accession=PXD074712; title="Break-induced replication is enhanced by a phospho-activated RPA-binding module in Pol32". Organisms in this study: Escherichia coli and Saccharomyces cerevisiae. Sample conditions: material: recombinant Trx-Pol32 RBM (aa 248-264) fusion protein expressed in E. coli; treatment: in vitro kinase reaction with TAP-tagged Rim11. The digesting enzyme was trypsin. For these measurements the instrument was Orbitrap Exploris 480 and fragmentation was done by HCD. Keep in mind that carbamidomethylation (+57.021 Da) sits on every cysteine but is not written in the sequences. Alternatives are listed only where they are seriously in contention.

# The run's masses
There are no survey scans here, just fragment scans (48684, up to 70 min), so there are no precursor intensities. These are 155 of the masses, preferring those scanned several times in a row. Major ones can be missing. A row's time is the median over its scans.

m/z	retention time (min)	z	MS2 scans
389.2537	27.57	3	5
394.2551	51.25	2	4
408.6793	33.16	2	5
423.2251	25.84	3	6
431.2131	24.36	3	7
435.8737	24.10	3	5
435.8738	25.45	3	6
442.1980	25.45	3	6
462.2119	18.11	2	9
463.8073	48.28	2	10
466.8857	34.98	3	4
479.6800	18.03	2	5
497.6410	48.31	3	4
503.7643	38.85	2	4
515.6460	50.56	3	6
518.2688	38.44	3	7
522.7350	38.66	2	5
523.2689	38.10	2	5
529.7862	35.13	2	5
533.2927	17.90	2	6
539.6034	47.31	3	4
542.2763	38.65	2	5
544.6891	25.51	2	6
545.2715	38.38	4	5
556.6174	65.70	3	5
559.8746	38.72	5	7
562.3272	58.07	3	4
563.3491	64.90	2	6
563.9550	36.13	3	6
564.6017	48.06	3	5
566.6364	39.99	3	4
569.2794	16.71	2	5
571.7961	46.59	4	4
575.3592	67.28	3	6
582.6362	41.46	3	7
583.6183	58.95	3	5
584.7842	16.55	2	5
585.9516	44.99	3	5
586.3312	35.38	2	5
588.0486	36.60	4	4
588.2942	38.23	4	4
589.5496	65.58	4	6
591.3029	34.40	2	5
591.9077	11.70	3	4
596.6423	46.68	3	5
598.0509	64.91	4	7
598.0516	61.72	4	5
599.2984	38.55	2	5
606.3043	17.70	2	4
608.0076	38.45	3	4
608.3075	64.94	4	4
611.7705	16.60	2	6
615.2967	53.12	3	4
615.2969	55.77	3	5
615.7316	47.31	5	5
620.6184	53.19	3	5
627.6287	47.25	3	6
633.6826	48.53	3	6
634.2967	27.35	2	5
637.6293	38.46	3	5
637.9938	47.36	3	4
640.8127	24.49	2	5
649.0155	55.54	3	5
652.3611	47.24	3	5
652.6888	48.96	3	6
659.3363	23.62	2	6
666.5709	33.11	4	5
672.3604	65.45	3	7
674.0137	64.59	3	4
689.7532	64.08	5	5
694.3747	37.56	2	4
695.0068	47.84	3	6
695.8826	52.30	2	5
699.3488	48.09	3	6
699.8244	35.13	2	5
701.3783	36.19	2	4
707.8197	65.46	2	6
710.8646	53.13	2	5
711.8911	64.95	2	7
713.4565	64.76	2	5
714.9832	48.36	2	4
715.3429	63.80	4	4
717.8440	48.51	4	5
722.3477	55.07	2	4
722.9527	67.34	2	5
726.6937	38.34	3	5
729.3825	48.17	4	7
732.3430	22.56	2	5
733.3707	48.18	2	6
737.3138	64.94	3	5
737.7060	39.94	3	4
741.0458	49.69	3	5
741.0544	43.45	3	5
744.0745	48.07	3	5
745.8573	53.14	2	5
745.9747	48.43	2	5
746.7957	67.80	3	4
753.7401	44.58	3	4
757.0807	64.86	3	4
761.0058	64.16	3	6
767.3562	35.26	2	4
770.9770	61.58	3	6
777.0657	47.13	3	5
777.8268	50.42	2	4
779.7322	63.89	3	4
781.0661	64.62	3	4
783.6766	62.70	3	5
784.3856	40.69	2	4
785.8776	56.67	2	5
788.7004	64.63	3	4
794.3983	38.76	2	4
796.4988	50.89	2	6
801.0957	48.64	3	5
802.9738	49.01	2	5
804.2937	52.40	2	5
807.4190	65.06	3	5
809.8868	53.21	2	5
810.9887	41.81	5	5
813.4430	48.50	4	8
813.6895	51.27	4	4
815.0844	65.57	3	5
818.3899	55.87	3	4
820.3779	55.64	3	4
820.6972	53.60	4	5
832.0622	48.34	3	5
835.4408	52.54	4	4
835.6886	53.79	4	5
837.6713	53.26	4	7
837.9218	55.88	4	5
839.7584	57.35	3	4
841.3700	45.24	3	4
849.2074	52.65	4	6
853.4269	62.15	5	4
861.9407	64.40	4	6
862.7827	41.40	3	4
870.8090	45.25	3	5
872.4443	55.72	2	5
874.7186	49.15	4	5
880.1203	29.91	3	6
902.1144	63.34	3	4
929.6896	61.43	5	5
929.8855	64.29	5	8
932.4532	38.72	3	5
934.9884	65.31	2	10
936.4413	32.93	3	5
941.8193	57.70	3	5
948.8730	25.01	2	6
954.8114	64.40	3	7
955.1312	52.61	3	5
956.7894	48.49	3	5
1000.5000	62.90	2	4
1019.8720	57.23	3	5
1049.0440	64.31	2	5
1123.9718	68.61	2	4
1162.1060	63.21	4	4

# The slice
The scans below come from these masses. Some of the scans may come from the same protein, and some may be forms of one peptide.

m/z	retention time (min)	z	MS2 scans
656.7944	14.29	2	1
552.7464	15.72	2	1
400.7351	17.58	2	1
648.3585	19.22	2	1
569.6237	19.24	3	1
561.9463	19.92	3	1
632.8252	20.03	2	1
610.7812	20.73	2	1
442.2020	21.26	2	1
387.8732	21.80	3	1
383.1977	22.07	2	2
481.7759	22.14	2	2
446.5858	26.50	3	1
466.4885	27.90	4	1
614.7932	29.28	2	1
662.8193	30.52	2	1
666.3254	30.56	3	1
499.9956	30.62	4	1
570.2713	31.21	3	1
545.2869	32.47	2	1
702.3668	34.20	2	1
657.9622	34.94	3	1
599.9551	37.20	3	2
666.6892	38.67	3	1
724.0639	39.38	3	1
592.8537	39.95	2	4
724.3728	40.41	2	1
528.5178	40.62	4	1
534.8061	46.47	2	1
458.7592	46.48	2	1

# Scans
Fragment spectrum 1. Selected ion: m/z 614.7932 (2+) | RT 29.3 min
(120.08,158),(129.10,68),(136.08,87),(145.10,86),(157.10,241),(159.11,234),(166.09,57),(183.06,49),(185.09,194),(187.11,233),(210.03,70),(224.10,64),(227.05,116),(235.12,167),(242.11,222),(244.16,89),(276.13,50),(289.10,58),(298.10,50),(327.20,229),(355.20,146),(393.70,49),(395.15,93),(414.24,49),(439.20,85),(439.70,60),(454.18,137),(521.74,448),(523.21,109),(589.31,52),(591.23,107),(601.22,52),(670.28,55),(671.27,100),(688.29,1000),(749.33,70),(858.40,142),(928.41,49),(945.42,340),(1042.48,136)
Proposed peptide: VSPSGIPHCQF
Certainty: almost certain
Other contenders: none in contention
Peak identities:
166.09: y1 +F
454.18: y3 +CQ
591.23: y4 +H
688.29: y5 +P
858.40: y7 +GI
945.42: y8 +S
1042.48: y9 +P
521.74: y9^2
187.11: b2 +VS
276.13: y2-18
671.27: y5-17
928.41: y8-17
159.11: a2
157.10: int(SP-28)
185.09: int(SP)
224.10: int(PSG-18)
235.12: int(PH)
242.11: int(PSG)
289.10: int(CQ)
298.10: int(HC)
355.20: int(PSGI)
395.15: int(PHC)
523.21: int(PHCQ)
589.31: int(PSGIPH)
120.08: immonium F

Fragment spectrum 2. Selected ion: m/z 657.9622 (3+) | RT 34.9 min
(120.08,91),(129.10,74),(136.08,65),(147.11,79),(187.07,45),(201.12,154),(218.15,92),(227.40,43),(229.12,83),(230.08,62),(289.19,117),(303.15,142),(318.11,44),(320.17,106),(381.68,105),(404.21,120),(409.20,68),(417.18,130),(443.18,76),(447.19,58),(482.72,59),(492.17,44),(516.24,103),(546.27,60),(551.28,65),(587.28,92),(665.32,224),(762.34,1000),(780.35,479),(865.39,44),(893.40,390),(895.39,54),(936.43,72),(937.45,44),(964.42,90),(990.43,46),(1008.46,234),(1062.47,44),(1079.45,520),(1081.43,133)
Proposed peptide: YRPETDMADLDNFDAAK
Certainty: almost certain
Other contenders: none in contention
Peak identities:
147.11: y1 +K
218.15: y2 +A
289.19: y3 +A
404.21: y4 +D
551.28: y5 +F
665.32: y6 +N
780.35: y7 +D
1008.46: y9 +DL
320.17: b2 +YR
546.27: b4 +PE
762.34: b6 +TD
381.68: b6^2
447.19: b7^2 +M
964.42: b8 +A
482.72: b8^2
1079.45: b9 +D
129.10: y1-18
201.12: y2-17
1062.47: y10-17
303.15: b2-17
936.43: a8
187.07: int(AD)
229.12: int(DL)
230.08: int(DN)
318.11: int(DMA)
443.18: int(PETD)
492.17: int(DNFD)
120.08: immonium F
136.08: immonium Y

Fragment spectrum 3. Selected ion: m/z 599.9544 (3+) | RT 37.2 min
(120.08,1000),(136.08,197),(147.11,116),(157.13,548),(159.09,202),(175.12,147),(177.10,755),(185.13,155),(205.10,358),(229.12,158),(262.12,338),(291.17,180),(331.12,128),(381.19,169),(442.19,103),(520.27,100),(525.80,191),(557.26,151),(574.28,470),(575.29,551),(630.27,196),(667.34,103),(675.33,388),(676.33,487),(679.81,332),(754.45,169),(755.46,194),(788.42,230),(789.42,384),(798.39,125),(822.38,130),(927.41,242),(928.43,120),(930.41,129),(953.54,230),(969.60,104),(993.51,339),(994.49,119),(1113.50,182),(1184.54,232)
Proposed peptide: ALTDNVAWEMFHHAR
Certainty: almost certain
Other contenders: none in contention
Peak identities:
175.12: y1 +R
520.27: y4 +HHA
667.34: y5 +F
798.39: y6 +M
1113.50: y8 +WE
557.26: y8^2
1184.54: y9 +A
185.13: b2 +AL
157.13: a2
331.12: int(TDN)
120.08: immonium F
159.09: immonium W

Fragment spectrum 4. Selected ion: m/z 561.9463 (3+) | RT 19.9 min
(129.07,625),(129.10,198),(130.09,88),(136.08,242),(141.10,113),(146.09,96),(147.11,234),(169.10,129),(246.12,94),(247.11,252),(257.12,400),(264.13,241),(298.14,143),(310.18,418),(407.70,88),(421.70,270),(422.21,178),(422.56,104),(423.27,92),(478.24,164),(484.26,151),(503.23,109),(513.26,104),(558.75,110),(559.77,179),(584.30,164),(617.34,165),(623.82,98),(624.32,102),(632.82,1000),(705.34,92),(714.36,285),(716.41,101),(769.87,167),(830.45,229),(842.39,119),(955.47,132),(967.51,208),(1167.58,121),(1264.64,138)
Proposed peptide: GAQYPAEHNVGHLYK
Certainty: almost certain
Other contenders: none in contention
Peak identities:
147.11: y1 +K
310.18: y2 +Y
617.34: y5 +GHL
716.41: y6 +V
830.45: y7 +N
967.51: y8 +H
484.26: y8^2
1167.58: y10 +AE
584.30: y10^2
1264.64: y11 +P
632.82: y11^2
714.36: y12^2 +Y
129.07: b2 +GA
257.12: b3 +Q
129.10: y1-18
130.09: y1-17
623.82: y11-18^2
624.32: y11-17^2
769.87: y13-17^2
141.10: int(PA-28)
169.10: int(PA)
298.14: int(PAE)
136.08: immonium Y

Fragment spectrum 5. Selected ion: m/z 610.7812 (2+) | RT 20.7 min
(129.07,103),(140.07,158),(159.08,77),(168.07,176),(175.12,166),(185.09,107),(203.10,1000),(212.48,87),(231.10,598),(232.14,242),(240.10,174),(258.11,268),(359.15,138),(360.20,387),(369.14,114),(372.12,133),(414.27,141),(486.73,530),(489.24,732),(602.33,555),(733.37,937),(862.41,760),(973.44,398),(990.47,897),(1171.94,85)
Proposed peptide: TEQEMLEQGR
Certainty: almost certain
Other contenders: none in contention
Peak identities:
175.12: y1 +R
232.14: y2 +G
360.20: y3 +Q
489.24: y4 +E
602.33: y5 +L
733.37: y6 +M
862.41: y7 +E
990.47: y8 +Q
231.10: b2 +TE
359.15: b3 +Q
973.44: y8-17
486.73: y8-18^2
203.10: a2
240.10: int(EQ-18)
258.11: int(EQ)

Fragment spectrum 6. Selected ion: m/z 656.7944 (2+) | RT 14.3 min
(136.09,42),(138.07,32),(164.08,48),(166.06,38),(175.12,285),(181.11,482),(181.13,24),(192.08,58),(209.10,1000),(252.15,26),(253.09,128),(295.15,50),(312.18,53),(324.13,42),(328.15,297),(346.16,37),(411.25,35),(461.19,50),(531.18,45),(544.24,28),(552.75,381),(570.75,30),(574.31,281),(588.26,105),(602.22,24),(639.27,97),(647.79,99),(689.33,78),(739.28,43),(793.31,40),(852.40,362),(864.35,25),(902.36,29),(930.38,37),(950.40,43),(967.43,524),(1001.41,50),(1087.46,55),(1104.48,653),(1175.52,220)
Proposed peptide: HAHDYDYVHR
Certainty: almost certain
Other contenders: none in contention
Peak identities:
175.12: y1 +R
312.18: y2 +H
411.25: y3 +V
574.31: y4 +Y
689.33: y5 +D
852.40: y6 +Y
967.43: y7 +D
1104.48: y8 +H
552.75: y8^2
1175.52: y9 +A
588.26: y9^2
209.10: b2 +HA
346.16: b3 +H
461.19: b4 +D
739.28: b6 +YD
1001.41: b8 +YV
295.15: y2-17
950.40: y7-17
1087.46: y8-17
328.15: b3-18
181.11: a2
647.79: p-18^2
253.09: int(HD)
324.13: int(AHD)
531.18: int(HDYD)

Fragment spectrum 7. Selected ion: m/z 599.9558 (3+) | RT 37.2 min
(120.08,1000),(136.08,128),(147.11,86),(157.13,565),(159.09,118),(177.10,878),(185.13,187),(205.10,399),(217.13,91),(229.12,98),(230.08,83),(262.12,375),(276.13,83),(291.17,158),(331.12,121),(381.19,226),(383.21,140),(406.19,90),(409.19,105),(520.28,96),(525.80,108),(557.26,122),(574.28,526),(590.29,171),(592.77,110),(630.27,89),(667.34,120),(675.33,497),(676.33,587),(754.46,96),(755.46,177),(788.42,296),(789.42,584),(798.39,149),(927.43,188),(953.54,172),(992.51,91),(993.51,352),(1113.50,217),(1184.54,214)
The same precursor as scan 3 and at about the same time. Shared peaks include that scan's b2, y4, y5, y6, y8, y8^2 and y9.
Proposed peptide: ALTDNVAWEMFHHAR
Certainty: almost certain
Other contenders: none in contention
Peak identities:
383.21: y3 +HAR
520.28: y4 +H
667.34: y5 +F
798.39: y6 +M
927.43: y7 +E
1113.50: y8 +W
557.26: y8^2
1184.54: y9 +A
592.77: y9^2
185.13: b2 +AL
157.13: a2
331.12: int(TDN)
120.08: immonium F
159.09: immonium W

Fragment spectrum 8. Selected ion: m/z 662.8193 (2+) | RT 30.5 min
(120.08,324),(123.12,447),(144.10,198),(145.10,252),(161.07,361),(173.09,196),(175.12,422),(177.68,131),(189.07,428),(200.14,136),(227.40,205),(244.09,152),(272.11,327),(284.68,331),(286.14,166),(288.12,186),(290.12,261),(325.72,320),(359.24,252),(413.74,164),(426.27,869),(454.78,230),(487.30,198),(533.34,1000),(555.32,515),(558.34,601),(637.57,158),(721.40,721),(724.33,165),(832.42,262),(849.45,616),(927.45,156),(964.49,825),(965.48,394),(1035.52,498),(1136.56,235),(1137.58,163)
Proposed peptide: GMTADQYAQALR
Certainty: almost certain
Other contenders: none in contention
Peak identities:
175.12: y1 +R
359.24: y3 +AL
487.30: y4 +Q
558.34: y5 +A
721.40: y6 +Y
849.45: y7 +Q
964.49: y8 +D
1035.52: y9 +A
1136.56: y10 +T
189.07: b2 +GM
290.12: b3 +T
832.42: y7-17
272.11: b3-18
161.07: a2
145.10: int(TA-28)
173.09: int(TA)
244.09: int(DQ)
288.12: int(TAD)

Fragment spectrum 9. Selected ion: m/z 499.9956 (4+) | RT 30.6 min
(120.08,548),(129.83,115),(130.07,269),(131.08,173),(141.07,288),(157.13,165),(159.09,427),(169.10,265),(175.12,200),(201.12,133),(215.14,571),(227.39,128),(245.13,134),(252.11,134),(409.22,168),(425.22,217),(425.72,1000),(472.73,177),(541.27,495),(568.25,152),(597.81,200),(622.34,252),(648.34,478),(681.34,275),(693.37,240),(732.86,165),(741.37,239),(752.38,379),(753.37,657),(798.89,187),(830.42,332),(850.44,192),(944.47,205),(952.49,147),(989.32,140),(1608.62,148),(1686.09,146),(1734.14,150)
Proposed peptide: LEGTDWTIHNHANVFSR
Certainty: almost certain
Other contenders: none in contention
Peak identities:
175.12: y1 +R
409.22: y3 +FS
622.34: y5 +NV
693.37: y6 +A
830.42: y7 +H
944.47: y8 +N
472.73: y8^2
541.27: y9^2 +H
597.81: y10^2 +I
648.34: y11^2 +T
741.37: y12^2 +W
798.89: y13^2 +D
245.13: y2-17
732.86: y12-17^2
215.14: a2
252.11: int(HN)
120.08: immonium F
159.09: immonium W

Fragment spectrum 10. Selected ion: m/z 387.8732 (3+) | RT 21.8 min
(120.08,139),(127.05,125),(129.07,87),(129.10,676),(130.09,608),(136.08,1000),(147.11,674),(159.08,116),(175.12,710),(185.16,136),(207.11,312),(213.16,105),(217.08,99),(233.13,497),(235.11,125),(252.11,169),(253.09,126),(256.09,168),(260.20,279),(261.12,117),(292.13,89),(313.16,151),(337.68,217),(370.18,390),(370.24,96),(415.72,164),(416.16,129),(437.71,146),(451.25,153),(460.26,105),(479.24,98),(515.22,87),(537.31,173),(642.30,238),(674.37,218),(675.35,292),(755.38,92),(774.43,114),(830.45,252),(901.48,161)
Proposed peptide: PYAGVHNYLK
Certainty: almost certain
Other contenders: none in contention
Peak identities:
147.11: y1 +K
260.20: y2 +L
537.31: y4 +NY
674.37: y5 +H
337.68: y5^2
830.45: y7 +GV
415.72: y7^2
901.48: y8 +A
451.25: y8^2
261.12: b2 +PY
313.16: b6^2
370.18: b7^2 +N
129.10: y1-18
130.09: y1-17
233.13: a2
129.07: int(AG)
207.11: int(YA-28)
235.11: int(YA)
252.11: int(HN)
292.13: int(YAG)
136.08: immonium Y

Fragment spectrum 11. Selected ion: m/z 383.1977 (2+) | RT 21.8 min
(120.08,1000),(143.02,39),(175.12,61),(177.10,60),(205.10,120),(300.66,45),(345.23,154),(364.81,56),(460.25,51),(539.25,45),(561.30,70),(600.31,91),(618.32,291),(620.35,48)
Proposed peptide: FGTDGIR
Certainty: almost certain
Other contenders: none in contention
Peak identities:
175.12: y1 +R
345.23: y3 +GI
460.25: y4 +D
561.30: y5 +T
618.32: y6 +G
205.10: b2 +FG
600.31: y6-18
300.66: y6-18^2
177.10: a2
120.08: immonium F

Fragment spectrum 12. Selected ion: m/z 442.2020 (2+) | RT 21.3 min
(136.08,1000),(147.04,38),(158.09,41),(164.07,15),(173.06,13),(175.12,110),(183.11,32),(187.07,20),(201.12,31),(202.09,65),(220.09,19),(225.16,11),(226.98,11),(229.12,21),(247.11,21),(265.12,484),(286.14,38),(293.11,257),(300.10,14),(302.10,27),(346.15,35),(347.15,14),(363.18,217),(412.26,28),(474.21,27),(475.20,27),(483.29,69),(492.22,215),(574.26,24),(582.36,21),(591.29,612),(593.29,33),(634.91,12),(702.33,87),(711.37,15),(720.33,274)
Proposed peptide: YEVEGMR
Certainty: almost certain
Other contenders: none in contention
Peak identities:
175.12: y1 +R
363.18: y3 +GM
492.22: y4 +E
591.29: y5 +V
720.33: y6 +E
293.11: b2 +YE
158.09: y1-17
346.15: y3-17
474.21: y4-18
475.20: y4-17
702.33: y6-18
265.12: a2
187.07: int(EG)
201.12: int(EV-28)
229.12: int(EV)
286.14: int(VEG)
136.08: immonium Y

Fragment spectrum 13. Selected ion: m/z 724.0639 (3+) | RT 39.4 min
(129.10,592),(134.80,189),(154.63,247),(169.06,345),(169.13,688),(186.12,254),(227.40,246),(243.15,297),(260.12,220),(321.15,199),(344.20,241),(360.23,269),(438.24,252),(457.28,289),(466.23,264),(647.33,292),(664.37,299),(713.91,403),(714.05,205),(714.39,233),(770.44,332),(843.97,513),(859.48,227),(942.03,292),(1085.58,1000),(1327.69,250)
Proposed peptide: EGTPVFLVGGKPEVLAQTEAK
Certainty: highly likely
Other contenders: none in contention
Peak identities:
647.33: y6
859.48: y8 +VL
1327.69: y13
664.37: y13^2
713.91: y14^2 +V
770.44: y15^2 +L
843.97: y16^2 +F
942.03: y18^2 +PV
1085.58: b11
129.10: y1-18
169.06: b2-18
466.23: b5-18
260.12: a3
186.12: int(GK)
243.15: int(GGK)
344.20: int(PVF)
360.23: int(VFL)
457.28: int(PVFL)

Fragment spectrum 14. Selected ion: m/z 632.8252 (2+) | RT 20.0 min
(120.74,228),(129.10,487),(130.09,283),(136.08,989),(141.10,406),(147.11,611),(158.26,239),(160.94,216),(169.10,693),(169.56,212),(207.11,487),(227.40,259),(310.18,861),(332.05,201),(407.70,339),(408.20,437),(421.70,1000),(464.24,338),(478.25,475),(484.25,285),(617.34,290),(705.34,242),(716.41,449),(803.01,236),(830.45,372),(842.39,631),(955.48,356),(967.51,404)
Relative to scan 4, this peptide measures about 419.18 Da lighter. Shared peaks include that scan's y1, y2, y5, y6, y7, y8 and y8^2.
Proposed peptide: PAEHNVGHLYK
Certainty: almost certain
Other contenders: none in contention
Peak identities:
147.11: y1 +K
310.18: y2 +Y
617.34: y5 +GHL
716.41: y6 +V
830.45: y7 +N
967.51: y8 +H
484.25: y8^2
169.10: b2 +PA
705.34: b7
842.39: b8 +H
421.70: b8^2
955.48: b9 +L
478.25: b9^2
129.10: y1-18
130.09: y1-17
141.10: a2
408.20: int(HNVG)
136.08: immonium Y

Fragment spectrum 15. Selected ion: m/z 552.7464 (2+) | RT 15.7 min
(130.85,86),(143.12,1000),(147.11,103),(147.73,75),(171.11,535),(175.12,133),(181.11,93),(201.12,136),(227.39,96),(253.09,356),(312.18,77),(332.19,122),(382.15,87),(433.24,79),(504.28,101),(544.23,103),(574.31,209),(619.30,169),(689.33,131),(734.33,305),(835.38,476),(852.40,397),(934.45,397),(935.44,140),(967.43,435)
Against scan 6, this peptide measures about 208.10 Da lighter. The peaks in common include that scan's y1, y2, y4, y5, y6 and y7. Shifted by that mass: that scan's b4 to 253.09 (b2 here).
Proposed peptide: HDYDYVHR
Certainty: almost certain
Other contenders: none in contention
Peak identities:
175.12: y1 +R
312.18: y2 +H
574.31: y4 +YV
689.33: y5 +D
852.40: y6 +Y
967.43: y7 +D
253.09: b2 +HD
835.38: y6-17
544.23: p-17^2

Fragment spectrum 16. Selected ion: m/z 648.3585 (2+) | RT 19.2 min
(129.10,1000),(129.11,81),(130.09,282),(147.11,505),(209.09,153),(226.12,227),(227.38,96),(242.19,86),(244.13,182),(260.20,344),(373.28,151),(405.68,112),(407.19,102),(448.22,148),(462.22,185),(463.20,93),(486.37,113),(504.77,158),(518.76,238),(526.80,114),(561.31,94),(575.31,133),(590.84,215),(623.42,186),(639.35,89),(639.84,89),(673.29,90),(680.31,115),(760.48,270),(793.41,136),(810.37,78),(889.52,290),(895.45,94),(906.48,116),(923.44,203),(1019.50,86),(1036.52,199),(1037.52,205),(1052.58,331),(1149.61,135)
Proposed peptide: DKYEHHLLLK
Certainty: almost certain
Other contenders: none in contention
Peak identities:
147.11: y1 +K
260.20: y2 +L
373.28: y3 +L
486.37: y4 +L
623.42: y5 +H
760.48: y6 +H
889.52: y7 +E
1052.58: y8 +Y
526.80: y8^2
590.84: y9^2 +K
244.13: b2 +DK
407.19: b3 +Y
673.29: b5 +EH
405.68: b6^2 +H
923.44: b7 +L
462.22: b7^2
1036.52: b8 +L
518.76: b8^2
1149.61: b9 +L
575.31: b9^2
129.10: y1-18
130.09: y1-17
242.19: y2-18
226.12: b2-18
1019.50: b8-17
895.45: a7
639.35: p-18^2
639.84: p-17^2
1037.52: b8 isotope

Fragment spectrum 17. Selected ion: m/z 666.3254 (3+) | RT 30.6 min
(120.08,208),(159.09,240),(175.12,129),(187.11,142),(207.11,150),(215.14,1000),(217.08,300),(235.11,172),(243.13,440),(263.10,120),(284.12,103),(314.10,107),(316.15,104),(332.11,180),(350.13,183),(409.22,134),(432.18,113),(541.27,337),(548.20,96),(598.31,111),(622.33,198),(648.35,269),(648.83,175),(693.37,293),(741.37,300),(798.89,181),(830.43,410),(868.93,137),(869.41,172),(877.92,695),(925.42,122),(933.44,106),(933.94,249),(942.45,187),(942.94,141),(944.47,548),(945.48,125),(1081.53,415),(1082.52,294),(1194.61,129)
The same neutral mass as scan 9, at another charge and at about the same time. Recurring here: that scan's y3, y5, y6, y7, y8, y9^2, y12^2 and y13^2.
Proposed peptide: LEGTDWTIHNHANVFSR
Certainty: almost certain
Other contenders: none in contention
Peak identities:
175.12: y1 +R
409.22: y3 +FS
622.33: y5 +NV
693.37: y6 +A
830.43: y7 +H
944.47: y8 +N
1081.53: y9 +H
541.27: y9^2
1194.61: y10 +I
741.37: y12^2 +WT
798.89: y13^2 +D
877.92: y15^2 +GT
942.45: y16^2 +E
243.13: b2 +LE
868.93: y15-18^2
869.41: y15-17^2
933.44: y16-18^2
933.94: y16-17^2
215.14: a2
207.11: int(FS-28)
217.08: int(TD)
235.11: int(FS)
120.08: immonium F
159.09: immonium W

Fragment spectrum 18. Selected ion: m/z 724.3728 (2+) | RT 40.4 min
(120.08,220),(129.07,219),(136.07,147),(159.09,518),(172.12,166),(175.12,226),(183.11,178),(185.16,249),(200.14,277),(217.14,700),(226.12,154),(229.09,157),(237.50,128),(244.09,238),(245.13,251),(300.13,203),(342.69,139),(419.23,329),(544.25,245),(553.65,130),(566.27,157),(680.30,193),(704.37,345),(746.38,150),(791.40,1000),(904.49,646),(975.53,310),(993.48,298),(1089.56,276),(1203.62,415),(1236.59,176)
Proposed peptide: MINNALSGVEPFR
Certainty: almost certain
Other contenders: none in contention
Peak identities:
175.12: y1 +R
419.23: y3 +PF
704.37: y6 +GVE
791.40: y7 +S
904.49: y8 +L
975.53: y9 +A
1089.56: y10 +N
1203.62: y11 +N
245.13: b2 +MI
544.25: b5 +NNA
217.14: a2
229.09: int(NN)
300.13: int(NNA)
120.08: immonium F

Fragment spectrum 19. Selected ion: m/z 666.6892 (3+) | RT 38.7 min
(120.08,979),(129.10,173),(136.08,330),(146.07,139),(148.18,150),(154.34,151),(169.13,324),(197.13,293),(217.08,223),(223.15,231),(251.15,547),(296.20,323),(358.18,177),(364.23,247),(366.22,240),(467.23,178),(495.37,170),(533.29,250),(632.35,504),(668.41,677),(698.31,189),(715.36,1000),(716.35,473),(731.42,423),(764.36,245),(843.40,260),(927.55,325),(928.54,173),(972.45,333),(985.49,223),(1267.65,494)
Proposed peptide: HPGLQVVPVVEQPEAGWR
Certainty: highly likely
Other contenders: none in contention
Peak identities:
715.36: y6
358.18: y6^2
843.40: y7 +Q
972.45: y8 +E
1267.65: y11 +PVV
533.29: b5
632.35: b6 +V
731.42: b7 +V
366.22: b7^2
927.55: b9 +PV
296.20: int(VVP)

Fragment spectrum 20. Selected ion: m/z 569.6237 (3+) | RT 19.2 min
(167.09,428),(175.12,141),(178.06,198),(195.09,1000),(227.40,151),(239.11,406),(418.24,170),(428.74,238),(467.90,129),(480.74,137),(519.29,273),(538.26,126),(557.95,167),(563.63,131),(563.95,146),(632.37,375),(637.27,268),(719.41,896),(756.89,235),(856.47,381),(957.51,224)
Proposed peptide: GHENQAITHSITVGSR
Certainty: almost certain
Other contenders: none in contention
Peak identities:
175.12: y1 +R
418.24: y4 +VGS
519.29: y5 +T
632.37: y6 +I
719.41: y7 +S
856.47: y8 +H
428.74: y8^2
957.51: y9 +T
756.89: y14^2
195.09: b2 +GH
637.27: b6
538.26: b10^2
167.09: a2
563.63: p-18^3
563.95: p-17^3
239.11: int(TH)

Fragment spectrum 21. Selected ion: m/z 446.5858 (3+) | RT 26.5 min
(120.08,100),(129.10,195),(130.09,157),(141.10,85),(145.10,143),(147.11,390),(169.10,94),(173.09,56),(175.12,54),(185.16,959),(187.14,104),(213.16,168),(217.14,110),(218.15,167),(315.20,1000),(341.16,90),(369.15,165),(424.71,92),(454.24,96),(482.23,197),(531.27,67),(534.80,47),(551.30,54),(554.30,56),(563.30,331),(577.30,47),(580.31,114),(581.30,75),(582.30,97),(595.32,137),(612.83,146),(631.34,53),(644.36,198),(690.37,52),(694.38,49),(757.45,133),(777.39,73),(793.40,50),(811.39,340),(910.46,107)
Proposed peptide: LVGSSHLLTDPAK
Certainty: almost certain
Other contenders: none in contention
Peak identities:
147.11: y1 +K
218.15: y2 +A
315.20: y3 +P
531.27: y5 +TD
644.36: y6 +L
757.45: y7 +L
534.80: y10^2 +SSH
563.30: y11^2 +G
612.83: y12^2 +V
213.16: b2 +LV
581.30: b6
694.38: b7 +L
129.10: y1-18
130.09: y1-17
554.30: y11-18^2
185.16: a2
141.10: int(PA-28)
169.10: int(PA)
369.15: int(GSSH)

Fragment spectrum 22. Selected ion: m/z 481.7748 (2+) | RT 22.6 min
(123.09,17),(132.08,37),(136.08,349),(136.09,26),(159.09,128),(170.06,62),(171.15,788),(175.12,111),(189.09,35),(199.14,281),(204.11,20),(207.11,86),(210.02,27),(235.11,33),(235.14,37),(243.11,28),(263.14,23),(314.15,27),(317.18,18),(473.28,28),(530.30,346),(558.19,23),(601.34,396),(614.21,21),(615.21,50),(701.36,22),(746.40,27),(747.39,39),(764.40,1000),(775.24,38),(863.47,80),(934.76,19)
Proposed peptide: VVYAGNALR
Certainty: almost certain
Other contenders: none in contention
Peak identities:
175.12: y1 +R
473.28: y4 +NAL
530.30: y5 +G
601.34: y6 +A
764.40: y7 +Y
863.47: y8 +V
199.14: b2 +VV
171.15: a2
207.11: int(YA-28)
235.11: int(YA)
235.14: int(VY-28)
243.11: int(AGN)
263.14: int(VY)
314.15: int(AGNA)
136.08: immonium Y

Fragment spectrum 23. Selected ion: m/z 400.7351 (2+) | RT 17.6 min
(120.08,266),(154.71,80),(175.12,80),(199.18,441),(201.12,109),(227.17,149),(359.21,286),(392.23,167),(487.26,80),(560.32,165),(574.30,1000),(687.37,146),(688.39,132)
Proposed peptide: LLSQPSR
Certainty: almost certain
Other contenders: none in contention
Peak identities:
175.12: y1 +R
359.21: y3 +PS
487.26: y4 +Q
574.30: y5 +S
687.37: y6 +L
227.17: b2 +LL
199.18: a2
392.23: p-17^2
201.12: int(LS)

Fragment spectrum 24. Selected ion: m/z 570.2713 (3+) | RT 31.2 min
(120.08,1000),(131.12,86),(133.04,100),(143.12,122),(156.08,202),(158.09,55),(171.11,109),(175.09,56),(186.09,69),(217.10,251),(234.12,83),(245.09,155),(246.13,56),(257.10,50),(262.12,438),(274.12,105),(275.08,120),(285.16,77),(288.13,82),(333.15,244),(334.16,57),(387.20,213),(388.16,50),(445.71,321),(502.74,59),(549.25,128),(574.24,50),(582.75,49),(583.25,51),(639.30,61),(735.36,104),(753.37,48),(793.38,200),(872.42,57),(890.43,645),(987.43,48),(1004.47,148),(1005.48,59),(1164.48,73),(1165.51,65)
Proposed peptide: FNAVLCNPPFHQQH
Certainty: almost certain
Other contenders: none in contention
Peak identities:
156.08: y1 +H
549.25: y4 +HQQ
793.38: y6 +PF
890.43: y7 +P
445.71: y7^2
1004.47: y8 +N
502.74: y8^2
1164.48: y9 +C
582.75: y9^2
639.30: y10^2 +L
262.12: b2 +FN
333.15: b3 +A
987.43: y8-17
574.24: y9-17^2
245.09: b2-17
234.12: a2
143.12: int(AV-28)
158.09: int(NA-28)
171.11: int(AV)
186.09: int(NA)
246.13: int(LC-28)
274.12: int(LC)
275.08: int(CN)
285.16: int(NAV)
120.08: immonium F
133.04: immonium C(cam)
583.25: y9^2 isotope

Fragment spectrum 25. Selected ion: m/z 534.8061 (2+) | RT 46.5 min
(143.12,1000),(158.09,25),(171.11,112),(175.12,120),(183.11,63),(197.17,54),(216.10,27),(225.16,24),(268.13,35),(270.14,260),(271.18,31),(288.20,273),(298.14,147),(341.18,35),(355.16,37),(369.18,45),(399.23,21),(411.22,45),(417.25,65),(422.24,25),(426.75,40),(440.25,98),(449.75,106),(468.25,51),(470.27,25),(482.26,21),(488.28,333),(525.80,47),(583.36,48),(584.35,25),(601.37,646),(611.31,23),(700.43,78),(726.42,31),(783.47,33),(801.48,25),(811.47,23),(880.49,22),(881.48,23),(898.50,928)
Proposed peptide: GID[Dehydrated]TVLAELR
Certainty: more likely than not
Other contenders: GIDT[Dehydrated]VLAELR (less likely)
Peak identities, taking the likeliest candidate:
175.12: y1 +R
288.20: y2 +L
417.25: y3 +E
488.28: y4 +A
601.37: y5 +L
700.43: y6 +V
801.48: y7 +T
898.50: y8 +D[Dehydrated]
449.75: y8^2
171.11: b2 +GI
268.13: b3 +D[Dehydrated]
369.18: b4 +T
468.25: b5 +V
158.09: y1-17
271.18: y2-17
399.23: y3-18
470.27: y4-18
583.36: y5-18
783.47: y7-18
880.49: y8-18
881.48: y8-17
143.12: a2
341.18: a4
440.25: a5
525.80: p-18^2
298.14: int(D[Dehydrated]TV)
411.22: int(ID[Dehydrated]TV)

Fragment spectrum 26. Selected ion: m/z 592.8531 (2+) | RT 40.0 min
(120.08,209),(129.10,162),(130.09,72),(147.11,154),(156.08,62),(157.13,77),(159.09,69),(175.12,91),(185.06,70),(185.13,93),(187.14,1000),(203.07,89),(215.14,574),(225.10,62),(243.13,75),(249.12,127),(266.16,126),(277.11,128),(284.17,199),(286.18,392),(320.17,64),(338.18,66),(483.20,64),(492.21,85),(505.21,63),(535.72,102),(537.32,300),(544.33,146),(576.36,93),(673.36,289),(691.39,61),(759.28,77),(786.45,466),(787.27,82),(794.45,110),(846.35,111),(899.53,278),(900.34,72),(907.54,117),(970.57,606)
Proposed peptide: TLALLEQQLR
Certainty: almost certain
Other contenders: none in contention
Peak identities:
175.12: y1 +R
544.33: y4 +QQL
673.36: y5 +E
786.45: y6 +L
899.53: y7 +L
970.57: y8 +A
215.14: b2 +TL
286.18: b3 +A
187.14: a2
157.13: int(LA-28)
185.13: int(LA)
243.13: int(LE)

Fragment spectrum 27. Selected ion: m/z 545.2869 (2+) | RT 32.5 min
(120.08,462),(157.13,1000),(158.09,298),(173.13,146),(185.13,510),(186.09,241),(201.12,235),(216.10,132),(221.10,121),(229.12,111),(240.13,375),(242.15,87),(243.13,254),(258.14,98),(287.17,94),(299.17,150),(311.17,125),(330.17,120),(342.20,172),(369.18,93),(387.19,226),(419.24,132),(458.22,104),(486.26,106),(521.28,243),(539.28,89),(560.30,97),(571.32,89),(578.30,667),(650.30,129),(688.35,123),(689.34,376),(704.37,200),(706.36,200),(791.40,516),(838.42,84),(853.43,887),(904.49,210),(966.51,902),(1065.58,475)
Against scan 18, this peptide measures about 358.17 Da lighter. Recurring here: that scan's y3, y6, y7 and y8.
Proposed peptide: NALSGVEPFR
Certainty: more likely than not
Other contenders: none in contention
Peak identities:
419.24: y3 +PFR
704.37: y6 +GVE
791.40: y7 +S
904.49: y8 +L
186.09: b2 +NA
299.17: b3 +L
369.18: b4-17
158.09: a2
240.13: int(LSG-18)
258.14: int(LSG)
120.08: immonium F

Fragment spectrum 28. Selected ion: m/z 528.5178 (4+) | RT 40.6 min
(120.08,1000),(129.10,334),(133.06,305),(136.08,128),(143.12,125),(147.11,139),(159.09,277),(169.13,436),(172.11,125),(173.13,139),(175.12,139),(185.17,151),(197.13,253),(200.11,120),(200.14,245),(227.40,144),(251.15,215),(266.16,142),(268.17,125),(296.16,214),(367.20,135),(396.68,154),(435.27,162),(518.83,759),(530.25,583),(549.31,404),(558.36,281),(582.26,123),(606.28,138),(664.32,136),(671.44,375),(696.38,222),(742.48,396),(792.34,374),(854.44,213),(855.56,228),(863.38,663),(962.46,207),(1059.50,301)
Proposed peptide: HILANFENLPVAGEYMHR
Certainty: almost certain
Other contenders: none in contention
Peak identities:
175.12: y1 +R
606.28: y4 +YMH
792.34: y6 +GE
396.68: y6^2
863.38: y7 +A
962.46: y8 +V
1059.50: y9 +P
530.25: y9^2
251.15: b2 +HI
435.27: b4 +LA
549.31: b5 +N
696.38: b6 +F
266.16: b5-18^2
169.13: int(PV-28)
197.13: int(PV)
268.17: int(PVA)
120.08: immonium F
136.08: immonium Y
Further peaks fit a co-eluting peptide: QALAILQGLK [z=2] - y1 147.11, y5 558.36, y6 671.44, y7 742.48, y8 855.56

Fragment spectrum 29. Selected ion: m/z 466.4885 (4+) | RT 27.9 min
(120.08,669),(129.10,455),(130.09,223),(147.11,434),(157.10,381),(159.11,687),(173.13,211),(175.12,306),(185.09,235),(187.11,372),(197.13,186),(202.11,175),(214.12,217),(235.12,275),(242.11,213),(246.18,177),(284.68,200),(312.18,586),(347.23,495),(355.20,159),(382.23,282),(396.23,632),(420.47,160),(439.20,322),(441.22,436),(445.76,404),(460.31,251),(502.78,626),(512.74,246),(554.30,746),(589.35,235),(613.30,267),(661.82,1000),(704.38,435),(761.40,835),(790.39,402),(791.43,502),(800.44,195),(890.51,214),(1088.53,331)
Compared with scan 1, the neutral mass is about 634.35 Da heavier. Shared peaks include that scan's b2. Moved by the same mass: that scan's y1 to 800.44 (y6 here), y3 to 1088.53 (y8 here).
Proposed peptide: VSPSGIPHCQFVLEHR
Certainty: almost certain
Other contenders: none in contention
Peak identities:
175.12: y1 +R
312.18: y2 +H
441.22: y3 +E
554.30: y4 +L
800.44: y6 +FV
1088.53: y8 +CQ
613.30: y9^2 +H
661.82: y10^2 +P
790.39: y13^2 +SGI
187.11: b2 +VS
159.11: a2
242.11: int(PSG)
355.20: int(PSGI)
120.08: immonium F

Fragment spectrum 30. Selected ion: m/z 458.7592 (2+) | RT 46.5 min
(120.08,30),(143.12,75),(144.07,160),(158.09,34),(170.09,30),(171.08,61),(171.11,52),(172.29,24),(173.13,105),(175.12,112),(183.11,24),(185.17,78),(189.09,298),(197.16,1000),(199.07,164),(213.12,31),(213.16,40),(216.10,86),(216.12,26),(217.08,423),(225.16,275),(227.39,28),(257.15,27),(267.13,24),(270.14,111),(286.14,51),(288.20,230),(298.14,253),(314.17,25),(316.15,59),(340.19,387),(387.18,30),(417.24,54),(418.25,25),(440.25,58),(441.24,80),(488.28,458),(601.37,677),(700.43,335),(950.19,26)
Proposed peptide: DTVLAELR
Certainty: almost certain
Other contenders: none in contention
Peak identities:
175.12: y1 +R
288.20: y2 +L
417.24: y3 +E
488.28: y4 +A
601.37: y5 +L
700.43: y6 +V
217.08: b2 +DT
316.15: b3 +V
158.09: y1-17
199.07: b2-18
298.14: b3-18
189.09: a2
185.17: int(VL-28)
213.16: int(VL)
314.17: int(LAE)

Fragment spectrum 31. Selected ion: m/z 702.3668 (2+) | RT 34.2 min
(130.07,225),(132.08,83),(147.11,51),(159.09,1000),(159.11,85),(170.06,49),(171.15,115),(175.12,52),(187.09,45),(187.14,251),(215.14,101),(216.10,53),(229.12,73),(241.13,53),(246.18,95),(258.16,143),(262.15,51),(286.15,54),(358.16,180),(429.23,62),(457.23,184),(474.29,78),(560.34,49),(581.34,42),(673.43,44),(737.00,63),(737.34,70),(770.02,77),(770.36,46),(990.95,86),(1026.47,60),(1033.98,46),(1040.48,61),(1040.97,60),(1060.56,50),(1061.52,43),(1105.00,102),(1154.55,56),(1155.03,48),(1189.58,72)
Proposed peptide: TLEEEEIAATVAK
Certainty: highly likely
Other contenders: none in contention
Peak identities:
147.11: y1 +K
560.34: y6
673.43: y7 +I
1060.56: y10 +EEE
1189.58: y11 +E
215.14: b2 +TL
187.14: a2

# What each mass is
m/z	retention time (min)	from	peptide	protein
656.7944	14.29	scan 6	HAHDYDYVHR	dld
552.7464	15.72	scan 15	HDYDYVHR	dld
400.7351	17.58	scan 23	LLSQPSR	wecG
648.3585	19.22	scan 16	DKYEHHLLLK	dld
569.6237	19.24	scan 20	GHENQAITHSITVGSR	priB
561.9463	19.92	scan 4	GAQYPAEHNVGHLYK	dld
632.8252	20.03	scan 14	PAEHNVGHLYK	dld
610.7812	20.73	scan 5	TEQEMLEQGR	thiD
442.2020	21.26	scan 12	YEVEGMR	PDC1
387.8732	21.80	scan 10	PYAGVHNYLK	yidA
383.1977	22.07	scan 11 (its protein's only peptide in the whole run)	FGTDGIR	glmM (rests on one peptide)
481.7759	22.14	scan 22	VVYAGNALR	nlpD
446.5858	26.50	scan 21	LVGSSHLLTDPAK	dld
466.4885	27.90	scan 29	VSPSGIPHCQFVLEHR	priB
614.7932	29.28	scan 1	VSPSGIPHCQF	priB
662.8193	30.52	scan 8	GMTADQYAQALR	ppiD
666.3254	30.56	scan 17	LEGTDWTIHNHANVFSR	rlmG
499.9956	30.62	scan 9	LEGTDWTIHNHANVFSR	rlmG
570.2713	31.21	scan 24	FNAVLCNPPFHQQH	rlmG
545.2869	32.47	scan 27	NALSGVEPFR (uncertain)	rlmG, if the peptide is right
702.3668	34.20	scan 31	TLEEEEIAATVAK	pheT
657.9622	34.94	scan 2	YRPETDMADLDNFDAAK	lysU
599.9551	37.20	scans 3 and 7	ALTDNVAWEMFHHAR	rlmG
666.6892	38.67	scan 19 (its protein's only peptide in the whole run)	HPGLQVVPVVEQPEAGWR	fre (rests on one peptide)
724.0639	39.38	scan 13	EGTPVFLVGGKPEVLAQTEAK	wecG
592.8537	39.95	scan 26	TLALLEQQLR	rlmG
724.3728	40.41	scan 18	MINNALSGVEPFR	rlmG
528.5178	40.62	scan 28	HILANFENLPVAGEYMHR	dld
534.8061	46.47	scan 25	GID[Dehydrated]TVLAELR (site uncertain)	rpmB
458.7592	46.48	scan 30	DTVLAELR	rpmB

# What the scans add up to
- Scans 1, 20 and 29: 3 peptides of Replication restart protein PriB (priB, P67676). These scans cover residues 19-34 and 56-71 of its 104 residues.
- Scans 3, 7, 9, 17, 18, 24 and 26: 5 peptides of Ribosomal RNA large subunit methyltransferase G (rlmG, Q8XAK8). These scans cover residues 117-126, 194-210 and 286-327 of its 378 residues. Scan 27 may belong here too.
- Scans 4, 6, 14, 15, 16, 21 and 28: 7 peptides of Quinone-dependent D-lactate dehydrogenase (dld, P06149). These scans cover residues 19-31, 222-231, 295-312, 386-395 and 522-536 of its 571 residues.
- Scans 13 and 23: 2 peptides of UDP-N-acetyl-D-mannosaminuronic acid transferase (wecG, P27836). These scans cover residues 107-127 and 221-227 of its 246 residues.
- Scans 25 and 30: 2 peptides of Large ribosomal subunit protein bL28 (rpmB, P0A7M4). These scans cover residues 63-72 of its 78 residues.